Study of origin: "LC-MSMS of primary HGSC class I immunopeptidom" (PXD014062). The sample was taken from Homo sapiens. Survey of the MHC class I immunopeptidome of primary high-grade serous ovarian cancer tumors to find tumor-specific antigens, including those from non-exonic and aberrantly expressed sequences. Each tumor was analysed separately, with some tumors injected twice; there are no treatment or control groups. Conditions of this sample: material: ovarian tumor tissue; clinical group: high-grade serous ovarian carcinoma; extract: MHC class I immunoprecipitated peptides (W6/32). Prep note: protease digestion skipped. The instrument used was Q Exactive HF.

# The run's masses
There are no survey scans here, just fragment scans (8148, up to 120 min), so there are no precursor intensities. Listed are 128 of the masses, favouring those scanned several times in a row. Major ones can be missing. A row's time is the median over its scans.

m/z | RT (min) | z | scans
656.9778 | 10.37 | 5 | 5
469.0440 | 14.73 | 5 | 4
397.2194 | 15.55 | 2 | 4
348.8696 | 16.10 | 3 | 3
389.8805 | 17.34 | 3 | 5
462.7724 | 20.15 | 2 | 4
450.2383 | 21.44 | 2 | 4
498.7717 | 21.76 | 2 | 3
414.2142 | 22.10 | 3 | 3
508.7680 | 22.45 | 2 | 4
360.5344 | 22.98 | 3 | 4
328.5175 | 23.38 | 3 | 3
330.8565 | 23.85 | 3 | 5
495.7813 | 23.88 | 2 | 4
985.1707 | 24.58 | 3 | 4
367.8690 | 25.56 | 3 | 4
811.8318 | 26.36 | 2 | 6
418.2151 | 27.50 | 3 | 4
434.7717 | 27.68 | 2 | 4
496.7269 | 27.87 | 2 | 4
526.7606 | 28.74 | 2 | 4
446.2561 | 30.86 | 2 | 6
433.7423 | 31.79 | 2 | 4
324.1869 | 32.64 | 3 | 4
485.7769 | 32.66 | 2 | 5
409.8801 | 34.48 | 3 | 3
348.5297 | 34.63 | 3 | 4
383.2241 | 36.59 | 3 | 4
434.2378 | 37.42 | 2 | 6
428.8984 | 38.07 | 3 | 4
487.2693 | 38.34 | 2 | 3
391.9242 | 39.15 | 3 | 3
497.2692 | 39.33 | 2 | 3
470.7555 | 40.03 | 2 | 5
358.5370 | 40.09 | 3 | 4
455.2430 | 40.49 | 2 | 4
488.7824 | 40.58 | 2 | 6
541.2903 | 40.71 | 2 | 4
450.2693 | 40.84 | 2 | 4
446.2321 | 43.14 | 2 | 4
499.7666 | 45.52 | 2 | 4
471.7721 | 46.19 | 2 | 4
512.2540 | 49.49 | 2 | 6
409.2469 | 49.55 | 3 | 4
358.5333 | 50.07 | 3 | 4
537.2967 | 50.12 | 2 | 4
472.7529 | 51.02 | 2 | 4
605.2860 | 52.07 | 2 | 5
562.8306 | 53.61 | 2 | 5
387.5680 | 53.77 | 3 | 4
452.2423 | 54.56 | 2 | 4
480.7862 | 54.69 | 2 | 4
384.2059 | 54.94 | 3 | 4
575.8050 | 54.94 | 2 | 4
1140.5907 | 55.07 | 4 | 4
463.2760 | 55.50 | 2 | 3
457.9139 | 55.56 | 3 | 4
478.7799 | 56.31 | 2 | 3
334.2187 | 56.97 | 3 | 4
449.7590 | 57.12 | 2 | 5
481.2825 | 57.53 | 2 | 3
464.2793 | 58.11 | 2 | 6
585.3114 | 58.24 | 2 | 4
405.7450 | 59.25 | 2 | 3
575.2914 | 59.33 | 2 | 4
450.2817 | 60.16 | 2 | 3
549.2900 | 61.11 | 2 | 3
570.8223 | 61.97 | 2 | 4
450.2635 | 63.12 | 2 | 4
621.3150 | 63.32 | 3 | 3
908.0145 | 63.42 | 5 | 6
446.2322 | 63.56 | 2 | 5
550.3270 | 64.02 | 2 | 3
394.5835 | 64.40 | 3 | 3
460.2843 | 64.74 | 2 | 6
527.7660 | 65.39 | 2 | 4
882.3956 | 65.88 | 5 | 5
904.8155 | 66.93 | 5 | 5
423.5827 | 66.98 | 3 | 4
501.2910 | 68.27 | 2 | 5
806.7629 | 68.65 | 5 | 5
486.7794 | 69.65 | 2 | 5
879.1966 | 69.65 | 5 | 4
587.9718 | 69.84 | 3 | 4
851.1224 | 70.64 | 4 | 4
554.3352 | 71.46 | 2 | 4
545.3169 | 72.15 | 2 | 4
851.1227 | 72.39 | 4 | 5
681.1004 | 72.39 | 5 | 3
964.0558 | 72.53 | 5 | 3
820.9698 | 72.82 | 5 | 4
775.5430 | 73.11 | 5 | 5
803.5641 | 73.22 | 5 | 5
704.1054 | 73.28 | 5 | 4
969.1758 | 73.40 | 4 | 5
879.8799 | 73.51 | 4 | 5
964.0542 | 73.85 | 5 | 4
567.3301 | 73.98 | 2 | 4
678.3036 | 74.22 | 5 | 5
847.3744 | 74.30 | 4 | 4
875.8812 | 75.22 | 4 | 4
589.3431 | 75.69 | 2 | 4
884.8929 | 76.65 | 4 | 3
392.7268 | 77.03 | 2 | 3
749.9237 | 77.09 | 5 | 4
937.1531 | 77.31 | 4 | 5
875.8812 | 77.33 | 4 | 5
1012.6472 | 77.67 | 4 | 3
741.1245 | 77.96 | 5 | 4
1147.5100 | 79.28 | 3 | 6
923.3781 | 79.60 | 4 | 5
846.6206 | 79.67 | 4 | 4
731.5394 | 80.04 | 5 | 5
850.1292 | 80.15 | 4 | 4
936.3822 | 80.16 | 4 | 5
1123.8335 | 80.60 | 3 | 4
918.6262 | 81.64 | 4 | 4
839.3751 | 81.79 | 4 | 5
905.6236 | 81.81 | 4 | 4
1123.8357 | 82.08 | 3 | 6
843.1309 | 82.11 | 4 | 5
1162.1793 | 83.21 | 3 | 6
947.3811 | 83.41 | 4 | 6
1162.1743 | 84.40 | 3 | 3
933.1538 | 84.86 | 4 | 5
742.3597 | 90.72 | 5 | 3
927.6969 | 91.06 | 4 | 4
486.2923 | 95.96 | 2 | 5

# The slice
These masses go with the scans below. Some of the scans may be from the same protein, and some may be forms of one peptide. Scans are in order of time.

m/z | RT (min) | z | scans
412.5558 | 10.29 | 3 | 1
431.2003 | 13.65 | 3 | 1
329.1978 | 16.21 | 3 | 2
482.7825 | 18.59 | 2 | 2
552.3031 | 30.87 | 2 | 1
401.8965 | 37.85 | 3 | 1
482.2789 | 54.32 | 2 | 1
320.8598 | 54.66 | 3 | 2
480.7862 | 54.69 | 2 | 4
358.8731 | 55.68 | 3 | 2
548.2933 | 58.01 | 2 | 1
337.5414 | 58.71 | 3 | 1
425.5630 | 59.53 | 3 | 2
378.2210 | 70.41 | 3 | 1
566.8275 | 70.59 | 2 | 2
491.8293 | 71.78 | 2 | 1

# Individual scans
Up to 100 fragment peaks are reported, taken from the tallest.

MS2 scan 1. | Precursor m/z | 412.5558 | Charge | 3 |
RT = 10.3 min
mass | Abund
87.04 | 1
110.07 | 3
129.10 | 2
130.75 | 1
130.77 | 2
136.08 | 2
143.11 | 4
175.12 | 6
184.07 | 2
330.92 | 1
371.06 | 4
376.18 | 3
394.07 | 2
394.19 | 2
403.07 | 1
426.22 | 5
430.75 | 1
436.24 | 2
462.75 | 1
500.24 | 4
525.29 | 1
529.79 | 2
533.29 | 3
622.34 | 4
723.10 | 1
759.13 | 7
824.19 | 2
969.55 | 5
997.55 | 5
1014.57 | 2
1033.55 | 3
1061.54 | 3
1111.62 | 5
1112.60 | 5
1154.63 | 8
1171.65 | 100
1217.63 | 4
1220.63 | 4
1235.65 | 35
Proposed sequence: RRM(+15.99)GPPVGGHR
Match probability: 90%
From: Heterogeneous nuclear ribonucleoprotein L (HNRNPL, P14866)
Peak assignments:
| m/z | ion |
|---|---|
| 1235.65 | parent+ |
| 175.12 | y1+ |
| 426.22 | y4+ |
| 997.55 | b10-CH4SO+ |
| 622.34 | y6+ |
| 500.24 | b4-NH3+ |
| 1061.54 | b10+ |
| 1033.55 | a10+ |
| 110.07 | imm. H |
| 525.29 | y5+ |
| 462.75 | b9++ |

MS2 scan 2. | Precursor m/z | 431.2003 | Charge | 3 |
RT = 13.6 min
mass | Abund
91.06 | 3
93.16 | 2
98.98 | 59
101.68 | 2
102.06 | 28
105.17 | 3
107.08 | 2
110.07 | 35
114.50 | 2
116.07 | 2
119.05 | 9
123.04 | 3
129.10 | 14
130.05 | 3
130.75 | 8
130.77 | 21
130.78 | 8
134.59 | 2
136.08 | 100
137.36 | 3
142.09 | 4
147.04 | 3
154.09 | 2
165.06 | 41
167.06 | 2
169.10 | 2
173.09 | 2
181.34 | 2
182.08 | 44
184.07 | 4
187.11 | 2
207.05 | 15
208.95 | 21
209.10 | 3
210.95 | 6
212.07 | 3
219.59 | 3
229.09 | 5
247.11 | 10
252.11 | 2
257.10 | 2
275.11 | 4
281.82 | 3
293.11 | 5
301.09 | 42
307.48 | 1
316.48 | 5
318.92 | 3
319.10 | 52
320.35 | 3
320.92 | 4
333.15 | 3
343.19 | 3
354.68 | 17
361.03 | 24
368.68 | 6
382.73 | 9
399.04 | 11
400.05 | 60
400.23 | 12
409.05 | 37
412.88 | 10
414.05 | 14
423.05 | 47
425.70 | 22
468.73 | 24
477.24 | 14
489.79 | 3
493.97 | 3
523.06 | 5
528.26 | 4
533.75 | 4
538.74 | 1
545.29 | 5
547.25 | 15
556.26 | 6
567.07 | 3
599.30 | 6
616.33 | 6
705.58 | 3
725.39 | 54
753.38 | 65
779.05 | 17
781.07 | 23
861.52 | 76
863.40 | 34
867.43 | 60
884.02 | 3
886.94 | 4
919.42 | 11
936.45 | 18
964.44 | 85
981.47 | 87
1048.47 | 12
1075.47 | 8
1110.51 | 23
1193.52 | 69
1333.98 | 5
Proposed sequence: KRMEAHNNEY
Match probability: 99%
From: Centrosomal protein of 63 kDa (CEP63, Q96MT8)
Peak assignments:
| m/z | ion |
|---|---|
| 136.08 | imm. Y |
| 981.47 | b8+ |
| 964.44 | b8-NH3+ |
| 753.38 | b6+ |
| 867.43 | b7+ |
| 725.39 | a6+ |
| 182.08 | y1+ |
| 110.07 | imm. H |
| 102.06 | imm. E |
| 1110.51 | b9+ |
| 425.70 | b7-NH3++ |
| 547.25 | b9-NH3++ |
| 368.68 | b6-NH3++ |
| 616.33 | b5+ |
| 599.30 | b5-NH3+ |
| 293.11 | y2-H2O+ |
| 545.29 | b4+ |
| 528.26 | b4-NH3+ |
| 134.59 | b2-NH3++ |

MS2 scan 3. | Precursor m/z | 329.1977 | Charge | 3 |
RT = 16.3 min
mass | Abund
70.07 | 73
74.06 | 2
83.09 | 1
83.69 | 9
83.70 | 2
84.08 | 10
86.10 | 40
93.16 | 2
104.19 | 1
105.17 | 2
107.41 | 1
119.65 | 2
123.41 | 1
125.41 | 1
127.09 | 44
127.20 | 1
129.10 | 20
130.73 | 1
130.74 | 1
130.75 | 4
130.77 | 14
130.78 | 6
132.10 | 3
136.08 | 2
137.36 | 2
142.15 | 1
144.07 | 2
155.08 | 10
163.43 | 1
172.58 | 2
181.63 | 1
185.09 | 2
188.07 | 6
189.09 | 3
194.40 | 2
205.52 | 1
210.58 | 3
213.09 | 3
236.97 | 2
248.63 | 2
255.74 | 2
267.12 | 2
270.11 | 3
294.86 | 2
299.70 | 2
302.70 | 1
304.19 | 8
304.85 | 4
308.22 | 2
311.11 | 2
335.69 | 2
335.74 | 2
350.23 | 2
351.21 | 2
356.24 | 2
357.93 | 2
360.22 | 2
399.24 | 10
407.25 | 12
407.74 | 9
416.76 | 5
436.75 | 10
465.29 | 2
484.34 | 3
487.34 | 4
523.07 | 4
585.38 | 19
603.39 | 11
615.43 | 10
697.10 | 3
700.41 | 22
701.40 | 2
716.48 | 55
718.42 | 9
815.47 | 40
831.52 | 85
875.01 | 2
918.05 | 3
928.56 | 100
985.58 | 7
Proposed sequence: GPDTKRAKL
Match probability: 99%
From: SUMO-activating enzyme subunit 1 (SAE1, Q9UBE0)
Peak assignments:
| m/z | ion |
|---|---|
| 928.56 | y8+ |
| 70.07 | imm. P |
| 716.48 | y6+ |
| 127.09 | a2+ |
| 86.10 | imm. L/I |
| 407.25 | y7-H2O++ |
| 615.43 | y5+ |
| 84.08 | imm. K-NH3 |
| 155.08 | b2+ |
| 407.74 | y7-NH3++ |
| 985.58 | parent+ |
| 487.34 | y4+ |
| 484.34 | int. KRAK |
| 132.10 | y1+ |
| 213.09 | int. PD |
| 270.11 | b3+ |
| 308.22 | y5++ |
| 350.23 | y6-NH3++ |
| 356.24 | int. KRA |
| 74.06 | imm. T |
| 185.09 | int. PD-CO |
| 299.70 | y5-NH3++ |

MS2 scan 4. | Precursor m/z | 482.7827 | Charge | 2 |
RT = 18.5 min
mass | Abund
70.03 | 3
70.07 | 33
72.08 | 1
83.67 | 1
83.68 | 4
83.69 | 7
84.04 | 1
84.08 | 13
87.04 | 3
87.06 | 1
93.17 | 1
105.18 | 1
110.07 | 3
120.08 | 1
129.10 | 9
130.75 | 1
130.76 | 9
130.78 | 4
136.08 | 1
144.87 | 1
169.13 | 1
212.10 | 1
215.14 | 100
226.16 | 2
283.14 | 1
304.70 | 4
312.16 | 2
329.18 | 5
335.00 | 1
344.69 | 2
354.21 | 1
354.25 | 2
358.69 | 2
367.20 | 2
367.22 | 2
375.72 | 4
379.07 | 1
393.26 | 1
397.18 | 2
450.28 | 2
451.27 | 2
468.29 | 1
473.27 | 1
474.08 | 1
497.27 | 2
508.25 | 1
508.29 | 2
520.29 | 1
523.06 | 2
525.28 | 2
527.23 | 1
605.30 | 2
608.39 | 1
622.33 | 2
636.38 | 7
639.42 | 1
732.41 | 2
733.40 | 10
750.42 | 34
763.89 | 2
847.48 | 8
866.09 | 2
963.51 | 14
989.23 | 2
Proposed sequence: KPKNPANPV
Match probability: 99%
From: Haptoglobin (HP, P00738) (or a close relative)
Peak assignments:
| m/z | ion |
|---|---|
| 215.14 | y2+ |
| 750.42 | b7+ |
| 70.07 | imm. P |
| 84.08 | imm. K-NH3 |
| 733.40 | b7-NH3+ |
| 847.48 | b8+ |
| 636.38 | b6+ |
| 329.18 | y3+ |
| 375.72 | b7++ |
| 312.16 | y3-NH3+ |
| 508.29 | int. PKNPA |
| 622.33 | int. PKNPAN |
| 732.41 | b7-H2O+ |
| 497.27 | y5+ |
| 354.25 | b3+ |
| 367.20 | b7-NH3++ |
| 451.27 | b4-NH3+ |
| 450.28 | b4-H2O+ |
| 397.18 | int. NPAN |
| 226.16 | b2+ |
| 72.08 | imm. V |
| 468.29 | b4+ |
| 212.10 | int. NP |
| 283.14 | int. NPA |
| 608.39 | a6+ |
| 87.06 | imm. N |

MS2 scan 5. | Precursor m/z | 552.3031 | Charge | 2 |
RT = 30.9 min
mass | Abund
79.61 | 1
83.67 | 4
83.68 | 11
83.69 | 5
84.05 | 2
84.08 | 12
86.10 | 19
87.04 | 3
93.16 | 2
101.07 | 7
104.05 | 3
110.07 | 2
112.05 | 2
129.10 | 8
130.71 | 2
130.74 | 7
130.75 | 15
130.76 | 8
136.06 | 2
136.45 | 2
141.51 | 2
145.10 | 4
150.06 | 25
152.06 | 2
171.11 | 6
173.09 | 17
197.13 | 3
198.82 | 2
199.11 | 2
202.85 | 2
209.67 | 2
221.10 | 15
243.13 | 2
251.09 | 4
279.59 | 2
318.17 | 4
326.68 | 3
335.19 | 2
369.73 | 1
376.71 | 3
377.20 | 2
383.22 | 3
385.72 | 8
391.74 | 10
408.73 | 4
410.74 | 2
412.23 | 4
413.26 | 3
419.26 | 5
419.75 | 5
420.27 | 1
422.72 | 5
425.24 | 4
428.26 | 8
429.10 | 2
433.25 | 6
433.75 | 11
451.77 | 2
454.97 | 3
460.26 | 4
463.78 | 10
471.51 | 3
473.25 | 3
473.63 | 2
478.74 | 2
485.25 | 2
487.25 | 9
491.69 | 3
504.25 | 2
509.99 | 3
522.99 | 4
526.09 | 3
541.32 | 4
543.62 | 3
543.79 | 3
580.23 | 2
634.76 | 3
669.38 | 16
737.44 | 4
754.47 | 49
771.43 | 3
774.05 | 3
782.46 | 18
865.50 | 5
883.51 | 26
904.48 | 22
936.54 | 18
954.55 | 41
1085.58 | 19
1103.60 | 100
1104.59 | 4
Proposed sequence: KRQQQLTAM
Match probability: 99%
From: Myosin-9 (MYH9, P35579) (or a close relative)
Peak assignments:
| m/z | ion |
|---|---|
| 1103.60 | parent+ |
| 754.47 | a6+ |
| 954.55 | b8+ |
| 883.51 | b7+ |
| 150.06 | y1+ |
| 86.10 | imm. L/I |
| 782.46 | b6+ |
| 936.54 | b8-H2O+ |
| 669.38 | b5+ |
| 221.10 | y2+ |
| 84.08 | imm. K-NH3 |
| 391.74 | b6++ |
| 101.07 | imm. Q |
| 433.25 | b7-H2O++ |
| 865.50 | b7-H2O+ |
| 541.32 | b4+ |
| 383.22 | b6-NH3++ |
| 104.05 | imm. M |
| 326.68 | b5-NH3++ |
| 543.79 | parent-NH3++ |
| 413.26 | b3+ |
| 335.19 | b5++ |
| 84.05 | imm. Q-NH3 |

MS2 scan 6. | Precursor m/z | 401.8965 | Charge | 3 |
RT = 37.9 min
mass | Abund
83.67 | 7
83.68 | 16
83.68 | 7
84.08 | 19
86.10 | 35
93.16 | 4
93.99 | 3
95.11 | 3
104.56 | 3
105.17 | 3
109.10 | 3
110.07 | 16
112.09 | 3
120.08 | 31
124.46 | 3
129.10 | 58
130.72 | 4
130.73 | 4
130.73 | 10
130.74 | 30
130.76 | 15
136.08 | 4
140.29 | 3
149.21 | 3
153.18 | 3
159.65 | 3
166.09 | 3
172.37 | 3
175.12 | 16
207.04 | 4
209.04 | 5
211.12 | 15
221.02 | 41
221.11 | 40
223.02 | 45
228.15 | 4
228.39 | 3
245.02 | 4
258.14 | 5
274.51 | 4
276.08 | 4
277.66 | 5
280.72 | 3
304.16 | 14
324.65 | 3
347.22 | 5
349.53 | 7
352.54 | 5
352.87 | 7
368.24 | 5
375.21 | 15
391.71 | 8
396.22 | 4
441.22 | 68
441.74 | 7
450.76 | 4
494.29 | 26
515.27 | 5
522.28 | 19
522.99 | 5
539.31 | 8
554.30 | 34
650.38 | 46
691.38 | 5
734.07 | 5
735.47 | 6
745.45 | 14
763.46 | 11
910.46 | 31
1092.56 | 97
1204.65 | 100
Proposed sequence: ARFFKLHER
Match probability: 99%
From: Coronin-1C (CORO1C, Q9ULV4)
Peak assignments:
| m/z | ion |
|---|---|
| 441.22 | y3+ |
| 650.38 | b5+ |
| 221.11 | y3++ |
| 86.10 | imm. L/I |
| 554.30 | y4+ |
| 120.08 | imm. F |
| 494.29 | a4+ |
| 522.28 | b4+ |
| 84.08 | imm. K-NH3 |
| 110.07 | imm. H |
| 175.12 | y1+ |
| 211.12 | b2-NH3+ |
| 375.21 | b3+ |
| 745.45 | b6-H2O+ |
| 304.16 | y2+ |
| 763.46 | b6+ |
| 735.47 | a6+ |
| 277.66 | y4++ |
| 347.22 | a3+ |
| 396.22 | parent-NH3+++ |
| 450.76 | b7++ |
| 228.15 | b2+ |
| 112.09 | imm. R-NH3 |

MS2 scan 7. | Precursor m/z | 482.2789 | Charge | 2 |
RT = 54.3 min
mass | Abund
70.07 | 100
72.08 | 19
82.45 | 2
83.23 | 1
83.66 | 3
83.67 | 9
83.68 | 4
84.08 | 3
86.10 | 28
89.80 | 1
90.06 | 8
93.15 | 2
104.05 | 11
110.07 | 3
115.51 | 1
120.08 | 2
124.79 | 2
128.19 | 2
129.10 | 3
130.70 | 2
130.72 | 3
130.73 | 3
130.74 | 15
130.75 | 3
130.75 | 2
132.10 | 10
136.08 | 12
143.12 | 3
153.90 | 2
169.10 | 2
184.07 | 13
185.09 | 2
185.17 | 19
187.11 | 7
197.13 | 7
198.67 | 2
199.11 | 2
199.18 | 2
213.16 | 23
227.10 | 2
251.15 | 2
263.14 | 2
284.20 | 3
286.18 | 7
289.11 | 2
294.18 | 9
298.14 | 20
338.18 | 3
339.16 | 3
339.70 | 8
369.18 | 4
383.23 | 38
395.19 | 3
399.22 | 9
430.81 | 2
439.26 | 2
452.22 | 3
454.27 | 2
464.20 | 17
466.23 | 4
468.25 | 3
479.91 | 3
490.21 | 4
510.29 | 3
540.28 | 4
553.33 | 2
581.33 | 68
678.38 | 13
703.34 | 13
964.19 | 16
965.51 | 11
Proposed sequence: VLAPEAPPVA
Match probability: 99%
From: Stabilin-1 (STAB1, Q9NY15)
Peak assignments:
| m/z | ion |
|---|---|
| 70.07 | imm. P |
| 581.33 | b6+ |
| 383.23 | y4+ |
| 86.10 | imm. L/I |
| 213.16 | b2+ |
| 298.14 | int. APE |
| 72.08 | imm. V |
| 185.17 | a2+ |
| 678.38 | b7+ |
| 294.18 | int. PPV |
| 90.06 | y1+ |
| 197.13 | int. PV |
| 286.18 | y3+ |
| 369.18 | int. APEA |
| 395.19 | int. PEAP |
| 284.20 | b3+ |
| 510.29 | b5+ |
| 553.33 | a6+ |
| 199.11 | int. PE-CO |
| 454.27 | y5+ |
| 227.10 | int. PE |
| 169.10 | int. AP |

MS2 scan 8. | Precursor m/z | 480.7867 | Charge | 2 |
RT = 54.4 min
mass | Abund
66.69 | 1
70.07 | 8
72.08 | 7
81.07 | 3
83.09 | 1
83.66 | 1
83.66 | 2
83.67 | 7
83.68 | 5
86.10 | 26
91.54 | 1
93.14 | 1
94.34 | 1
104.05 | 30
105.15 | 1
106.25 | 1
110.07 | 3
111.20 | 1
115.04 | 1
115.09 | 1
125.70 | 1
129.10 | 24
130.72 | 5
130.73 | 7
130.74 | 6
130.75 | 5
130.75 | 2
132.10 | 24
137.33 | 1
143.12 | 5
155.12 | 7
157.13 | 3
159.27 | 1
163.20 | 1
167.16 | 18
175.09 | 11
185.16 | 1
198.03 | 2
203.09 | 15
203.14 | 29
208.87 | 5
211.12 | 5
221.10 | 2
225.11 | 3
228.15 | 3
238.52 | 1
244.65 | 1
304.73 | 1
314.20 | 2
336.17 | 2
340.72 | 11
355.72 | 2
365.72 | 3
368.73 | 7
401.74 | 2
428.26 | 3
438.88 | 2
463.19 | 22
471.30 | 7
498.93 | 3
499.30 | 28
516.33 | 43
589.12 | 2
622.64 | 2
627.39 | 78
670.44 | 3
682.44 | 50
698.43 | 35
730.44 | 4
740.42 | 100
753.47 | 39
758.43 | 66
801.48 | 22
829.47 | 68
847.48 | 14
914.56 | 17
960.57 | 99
Proposed sequence: ARLSAKMAL
Match probability: 99%
From: Phospholipid transfer protein (PLTP, P55058)
Peak assignments:
| m/z | ion |
|---|---|
| 740.42 | b7-H2O+ |
| 960.57 | parent+ |
| 627.39 | b6+ |
| 829.47 | b8+ |
| 758.43 | b7+ |
| 104.05 | imm. M |
| 203.14 | y2+ |
| 499.30 | b5+ |
| 86.10 | imm. L/I |
| 132.10 | y1+ |
| 801.48 | a8+ |
| 203.09 | int. MA |
| 175.09 | int. MA-CO |
| 471.30 | a5+ |
| 211.12 | b2-NH3+ |
| 730.44 | a7+ |
| 228.15 | b2+ |
| 428.26 | b4+ |
| 314.20 | b6++ |

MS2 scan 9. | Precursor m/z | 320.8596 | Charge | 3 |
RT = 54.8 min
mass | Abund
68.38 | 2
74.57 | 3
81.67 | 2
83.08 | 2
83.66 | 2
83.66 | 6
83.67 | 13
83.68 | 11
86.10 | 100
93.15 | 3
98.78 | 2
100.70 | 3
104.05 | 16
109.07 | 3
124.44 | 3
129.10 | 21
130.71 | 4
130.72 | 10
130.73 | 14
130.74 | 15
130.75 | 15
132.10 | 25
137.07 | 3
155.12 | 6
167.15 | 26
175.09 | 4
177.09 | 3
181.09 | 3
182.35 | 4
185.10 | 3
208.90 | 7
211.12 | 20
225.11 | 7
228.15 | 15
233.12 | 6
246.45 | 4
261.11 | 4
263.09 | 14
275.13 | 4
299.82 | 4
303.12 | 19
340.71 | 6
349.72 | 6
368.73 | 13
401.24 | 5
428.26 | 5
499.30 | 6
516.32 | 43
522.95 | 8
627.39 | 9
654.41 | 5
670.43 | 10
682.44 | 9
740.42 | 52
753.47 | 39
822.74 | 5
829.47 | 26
Same neutral mass as scan 8, in a different charge state and at about the same time. The peaks in common include that scan's b2+, b4+, b5+, b6+, b8+ and y1+.
Proposed sequence: ARLSAKMAL
Match probability: 98%
From: Phospholipid transfer protein (PLTP, P55058)
Peak assignments:
| m/z | ion |
|---|---|
| 86.10 | imm. L/I |
| 740.42 | b7-H2O+ |
| 829.47 | b8+ |
| 132.10 | y1+ |
| 211.12 | b2-NH3+ |
| 104.05 | imm. M |
| 228.15 | b2+ |
| 627.39 | b6+ |
| 499.30 | b5+ |
| 428.26 | b4+ |

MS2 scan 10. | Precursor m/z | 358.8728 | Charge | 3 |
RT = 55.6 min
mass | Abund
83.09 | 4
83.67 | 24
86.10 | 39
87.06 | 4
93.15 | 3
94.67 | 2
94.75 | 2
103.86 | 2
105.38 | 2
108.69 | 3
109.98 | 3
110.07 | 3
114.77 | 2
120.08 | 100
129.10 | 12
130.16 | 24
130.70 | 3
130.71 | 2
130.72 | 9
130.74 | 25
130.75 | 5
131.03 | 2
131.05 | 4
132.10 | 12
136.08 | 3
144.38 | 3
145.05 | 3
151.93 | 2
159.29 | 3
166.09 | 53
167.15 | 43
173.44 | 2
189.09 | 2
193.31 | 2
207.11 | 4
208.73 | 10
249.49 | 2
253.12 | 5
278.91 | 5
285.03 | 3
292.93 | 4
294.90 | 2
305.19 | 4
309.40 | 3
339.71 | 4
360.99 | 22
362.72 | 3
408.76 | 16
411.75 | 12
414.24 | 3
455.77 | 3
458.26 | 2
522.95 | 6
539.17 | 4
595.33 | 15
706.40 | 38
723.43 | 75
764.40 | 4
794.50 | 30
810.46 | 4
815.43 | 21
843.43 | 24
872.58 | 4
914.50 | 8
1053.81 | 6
Proposed sequence: KPRNLNVSF
Match probability: 90%
From: Plexin-D1 (PLXND1, Q9Y4D7)
Peak assignments:
| m/z | ion |
|---|---|
| 120.08 | imm. F |
| 723.43 | b6+ |
| 166.09 | y1+ |
| 86.10 | imm. L/I |
| 706.40 | b6-NH3+ |
| 595.33 | int. PRNLN |
| 411.75 | b7++ |
| 253.12 | y2+ |
| 87.06 | imm. N |
| 305.19 | b5++ |

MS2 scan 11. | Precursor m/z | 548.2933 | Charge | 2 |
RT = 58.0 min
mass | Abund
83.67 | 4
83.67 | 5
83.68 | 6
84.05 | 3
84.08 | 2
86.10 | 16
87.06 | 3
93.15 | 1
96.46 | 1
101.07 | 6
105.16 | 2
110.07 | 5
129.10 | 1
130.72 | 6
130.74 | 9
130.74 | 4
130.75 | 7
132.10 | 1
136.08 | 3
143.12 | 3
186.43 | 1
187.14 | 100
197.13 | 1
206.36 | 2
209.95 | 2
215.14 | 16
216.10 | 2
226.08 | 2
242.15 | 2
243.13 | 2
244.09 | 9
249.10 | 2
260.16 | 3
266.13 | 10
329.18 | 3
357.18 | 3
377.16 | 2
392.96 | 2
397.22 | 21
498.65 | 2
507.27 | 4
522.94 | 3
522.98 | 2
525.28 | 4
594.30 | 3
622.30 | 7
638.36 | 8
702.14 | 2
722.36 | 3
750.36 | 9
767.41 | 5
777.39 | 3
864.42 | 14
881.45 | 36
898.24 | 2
Proposed sequence: TLNEIQHQL
Match probability: 99%
From: EMILIN-1 (EMILIN1, Q9Y6C2)
Peak assignments:
| m/z | ion |
|---|---|
| 187.14 | a2+ |
| 881.45 | y7+ |
| 397.22 | y3+ |
| 215.14 | b2+ |
| 86.10 | imm. L/I |
| 864.42 | y7-NH3+ |
| 266.13 | int. QH |
| 244.09 | int. NE |
| 638.36 | y5+ |
| 101.07 | imm. Q |
| 110.07 | imm. H |
| 767.41 | y6+ |
| 507.27 | y4-H2O+ |
| 525.28 | y4+ |
| 357.18 | int. LNE |
| 329.18 | b3+ |
| 87.06 | imm. N |
| 260.16 | y2+ |
| 84.05 | imm. E-H2O |
| 243.13 | y2-NH3+ |
| 242.15 | y2-H2O+ |
| 216.10 | int. NE-CO |
| 226.08 | int. NE-H2O |
| 132.10 | y1+ |
| 197.13 | b2-H2O+ |

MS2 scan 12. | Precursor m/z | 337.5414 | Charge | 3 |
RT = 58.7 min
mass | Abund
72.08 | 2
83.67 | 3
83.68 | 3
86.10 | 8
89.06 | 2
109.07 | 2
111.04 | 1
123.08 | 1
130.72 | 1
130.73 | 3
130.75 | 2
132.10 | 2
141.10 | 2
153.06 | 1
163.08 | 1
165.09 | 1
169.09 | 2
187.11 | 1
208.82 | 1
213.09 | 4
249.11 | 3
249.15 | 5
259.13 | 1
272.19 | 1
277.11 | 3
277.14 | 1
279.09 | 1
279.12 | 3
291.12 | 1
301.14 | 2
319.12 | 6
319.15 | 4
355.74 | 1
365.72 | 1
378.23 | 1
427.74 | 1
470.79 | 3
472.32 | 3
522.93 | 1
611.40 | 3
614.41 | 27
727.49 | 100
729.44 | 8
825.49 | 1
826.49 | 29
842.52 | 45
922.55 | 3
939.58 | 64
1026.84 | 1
Proposed sequence: APDVRLRAL
Match probability: 99%
From: Talin-1 (TLN1, Q9Y490)
Peak assignments:
| m/z | ion |
|---|---|
| 727.49 | y6+ |
| 939.58 | y8+ |
| 842.52 | y7+ |
| 86.10 | imm. L/I |
| 213.09 | int. PD |
| 922.55 | y8-NH3+ |
| 611.40 | y5-NH3+ |
| 472.32 | y4+ |
| 141.10 | a2+ |
| 72.08 | imm. V |
| 132.10 | y1+ |
| 825.49 | y7-NH3+ |
| 355.74 | y6-NH3++ |

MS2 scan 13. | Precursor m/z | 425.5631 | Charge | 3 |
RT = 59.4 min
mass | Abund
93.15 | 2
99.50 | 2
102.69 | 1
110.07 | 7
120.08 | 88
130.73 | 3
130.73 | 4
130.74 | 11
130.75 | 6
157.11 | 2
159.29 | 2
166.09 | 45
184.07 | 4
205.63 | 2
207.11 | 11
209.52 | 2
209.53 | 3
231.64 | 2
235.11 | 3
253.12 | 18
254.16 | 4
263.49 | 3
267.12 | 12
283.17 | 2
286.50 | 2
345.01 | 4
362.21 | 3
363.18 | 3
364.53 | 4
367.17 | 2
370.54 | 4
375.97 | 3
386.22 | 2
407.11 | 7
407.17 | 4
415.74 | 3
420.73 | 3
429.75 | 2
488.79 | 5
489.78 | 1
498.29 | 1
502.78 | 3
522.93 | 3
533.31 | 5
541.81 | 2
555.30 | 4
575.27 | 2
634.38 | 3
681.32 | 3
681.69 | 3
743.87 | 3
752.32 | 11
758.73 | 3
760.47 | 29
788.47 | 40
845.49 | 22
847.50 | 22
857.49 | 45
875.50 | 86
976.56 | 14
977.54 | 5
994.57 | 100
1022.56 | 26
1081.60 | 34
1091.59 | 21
Proposed sequence: RPRLQHSFSF
Match probability: 99%
From: mRNA decay activator protein ZFP36L1 (ZFP36L1, Q07352)
Peak assignments:
| m/z | ion |
|---|---|
| 994.57 | a8+ |
| 120.08 | imm. F |
| 875.50 | b7+ |
| 166.09 | y1+ |
| 857.49 | b7-H2O+ |
| 788.47 | b6+ |
| 760.47 | a6+ |
| 1022.56 | b8+ |
| 847.50 | a7+ |
| 1091.59 | b9-H2O+ |
| 253.12 | y2+ |
| 110.07 | imm. H |
| 555.30 | b9++ |
| 254.16 | b2+ |
| 634.38 | b5-NH3+ |
| 235.11 | y2-H2O+ |
| 502.78 | b8-H2O++ |
| 386.22 | b6-NH3++ |
| 205.63 | b3++ |

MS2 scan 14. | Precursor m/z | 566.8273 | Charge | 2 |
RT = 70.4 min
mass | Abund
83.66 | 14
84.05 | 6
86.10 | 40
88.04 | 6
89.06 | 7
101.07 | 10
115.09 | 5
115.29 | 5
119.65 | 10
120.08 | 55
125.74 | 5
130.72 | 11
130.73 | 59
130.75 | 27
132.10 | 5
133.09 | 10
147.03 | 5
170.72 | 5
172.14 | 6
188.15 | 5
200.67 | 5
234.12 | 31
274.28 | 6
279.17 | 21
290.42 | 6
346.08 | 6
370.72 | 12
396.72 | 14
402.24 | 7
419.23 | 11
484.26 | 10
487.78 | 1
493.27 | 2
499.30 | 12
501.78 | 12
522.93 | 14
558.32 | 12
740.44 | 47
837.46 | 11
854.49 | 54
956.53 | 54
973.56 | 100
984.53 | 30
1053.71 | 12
Proposed sequence: VRKDLQNFL
Match probability: 98%
From: Protein S100-A9 (S100A9, P06702)
Peak assignments:
| m/z | ion |
|---|---|
| 120.08 | imm. F |
| 854.49 | b7+ |
| 740.44 | b6+ |
| 86.10 | imm. L/I |
| 984.53 | b8-NH3+ |
| 279.17 | y2+ |
| 499.30 | b4+ |
| 370.72 | b6++ |
| 558.32 | parent-NH3++ |
| 419.23 | b7-NH3++ |
| 837.46 | b7-NH3+ |
| 101.07 | imm. Q |
| 88.04 | imm. D |
| 84.05 | imm. Q-NH3 |
| 132.10 | y1+ |

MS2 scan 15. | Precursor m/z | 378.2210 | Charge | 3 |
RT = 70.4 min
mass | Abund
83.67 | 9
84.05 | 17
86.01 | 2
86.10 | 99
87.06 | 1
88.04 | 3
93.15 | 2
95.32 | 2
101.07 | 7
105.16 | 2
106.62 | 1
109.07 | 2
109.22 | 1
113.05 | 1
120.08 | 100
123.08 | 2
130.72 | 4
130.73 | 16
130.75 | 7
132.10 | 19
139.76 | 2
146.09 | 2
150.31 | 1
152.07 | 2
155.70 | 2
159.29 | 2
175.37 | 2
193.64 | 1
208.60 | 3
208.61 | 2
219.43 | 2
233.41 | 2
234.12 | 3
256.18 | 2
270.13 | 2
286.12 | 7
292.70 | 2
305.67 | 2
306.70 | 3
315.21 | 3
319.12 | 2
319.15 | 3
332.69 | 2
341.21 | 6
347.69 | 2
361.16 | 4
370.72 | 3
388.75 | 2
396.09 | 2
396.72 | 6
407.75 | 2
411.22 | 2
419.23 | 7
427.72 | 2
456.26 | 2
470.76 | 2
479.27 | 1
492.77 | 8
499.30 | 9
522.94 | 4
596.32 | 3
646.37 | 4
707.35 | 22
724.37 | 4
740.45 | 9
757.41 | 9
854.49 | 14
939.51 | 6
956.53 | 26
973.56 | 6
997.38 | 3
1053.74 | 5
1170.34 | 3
The same neutral mass as scan 14, in a different charge state and at about the same time. Shared peaks include scan 14's b4+, b6+, b6++, b7+ and y1+.
Proposed sequence: VRKDLQNFL
Match probability: 99%
From: Protein S100-A9 (S100A9, P06702)
Peak assignments:
| m/z | ion |
|---|---|
| 120.08 | imm. F |
| 86.10 | imm. L/I |
| 132.10 | y1+ |
| 84.05 | imm. Q-NH3 |
| 854.49 | b7+ |
| 740.45 | b6+ |
| 499.30 | b4+ |
| 492.77 | b8-NH3++ |
| 419.23 | b7-NH3++ |
| 101.07 | imm. Q |
| 88.04 | imm. D |
| 306.70 | b5++ |
| 370.72 | b6++ |
| 256.18 | b2+ |
| 87.06 | imm. N |

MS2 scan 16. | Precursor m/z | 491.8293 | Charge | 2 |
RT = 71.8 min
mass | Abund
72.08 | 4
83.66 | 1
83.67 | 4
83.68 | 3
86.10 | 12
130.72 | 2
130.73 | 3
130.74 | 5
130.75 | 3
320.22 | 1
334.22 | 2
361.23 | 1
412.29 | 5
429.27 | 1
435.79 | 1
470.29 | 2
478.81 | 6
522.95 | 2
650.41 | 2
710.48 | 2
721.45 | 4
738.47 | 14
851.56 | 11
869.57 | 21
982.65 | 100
Proposed sequence: unassigned

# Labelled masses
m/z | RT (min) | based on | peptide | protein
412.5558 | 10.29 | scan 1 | RRM(+15.99)GPPVGGHR | HNRNPL
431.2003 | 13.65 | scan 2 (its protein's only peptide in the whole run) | KRMEAHNNEY | CEP63 (rests on one peptide)
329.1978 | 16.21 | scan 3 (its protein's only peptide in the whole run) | GPDTKRAKL | SAE1 (rests on one peptide)
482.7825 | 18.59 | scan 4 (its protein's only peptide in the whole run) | KPKNPANPV | HP (or a close relative) (rests on one peptide)
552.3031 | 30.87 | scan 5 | KRQQQLTAM | MYH9 (or a close relative)
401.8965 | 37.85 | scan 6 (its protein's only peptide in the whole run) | ARFFKLHER | CORO1C (rests on one peptide)
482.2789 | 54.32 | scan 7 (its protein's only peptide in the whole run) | VLAPEAPPVA | STAB1 (rests on one peptide)
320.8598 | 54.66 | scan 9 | ARLSAKMAL | PLTP
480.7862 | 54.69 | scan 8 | ARLSAKMAL | PLTP
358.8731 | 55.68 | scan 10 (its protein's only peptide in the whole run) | KPRNLNVSF | PLXND1 (rests on one peptide)
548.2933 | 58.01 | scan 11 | TLNEIQHQL | EMILIN1
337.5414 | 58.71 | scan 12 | APDVRLRAL | TLN1
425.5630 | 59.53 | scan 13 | RPRLQHSFSF | ZFP36L1
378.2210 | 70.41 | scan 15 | VRKDLQNFL | S100A9
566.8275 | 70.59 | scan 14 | VRKDLQNFL | S100A9
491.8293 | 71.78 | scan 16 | unassigned | -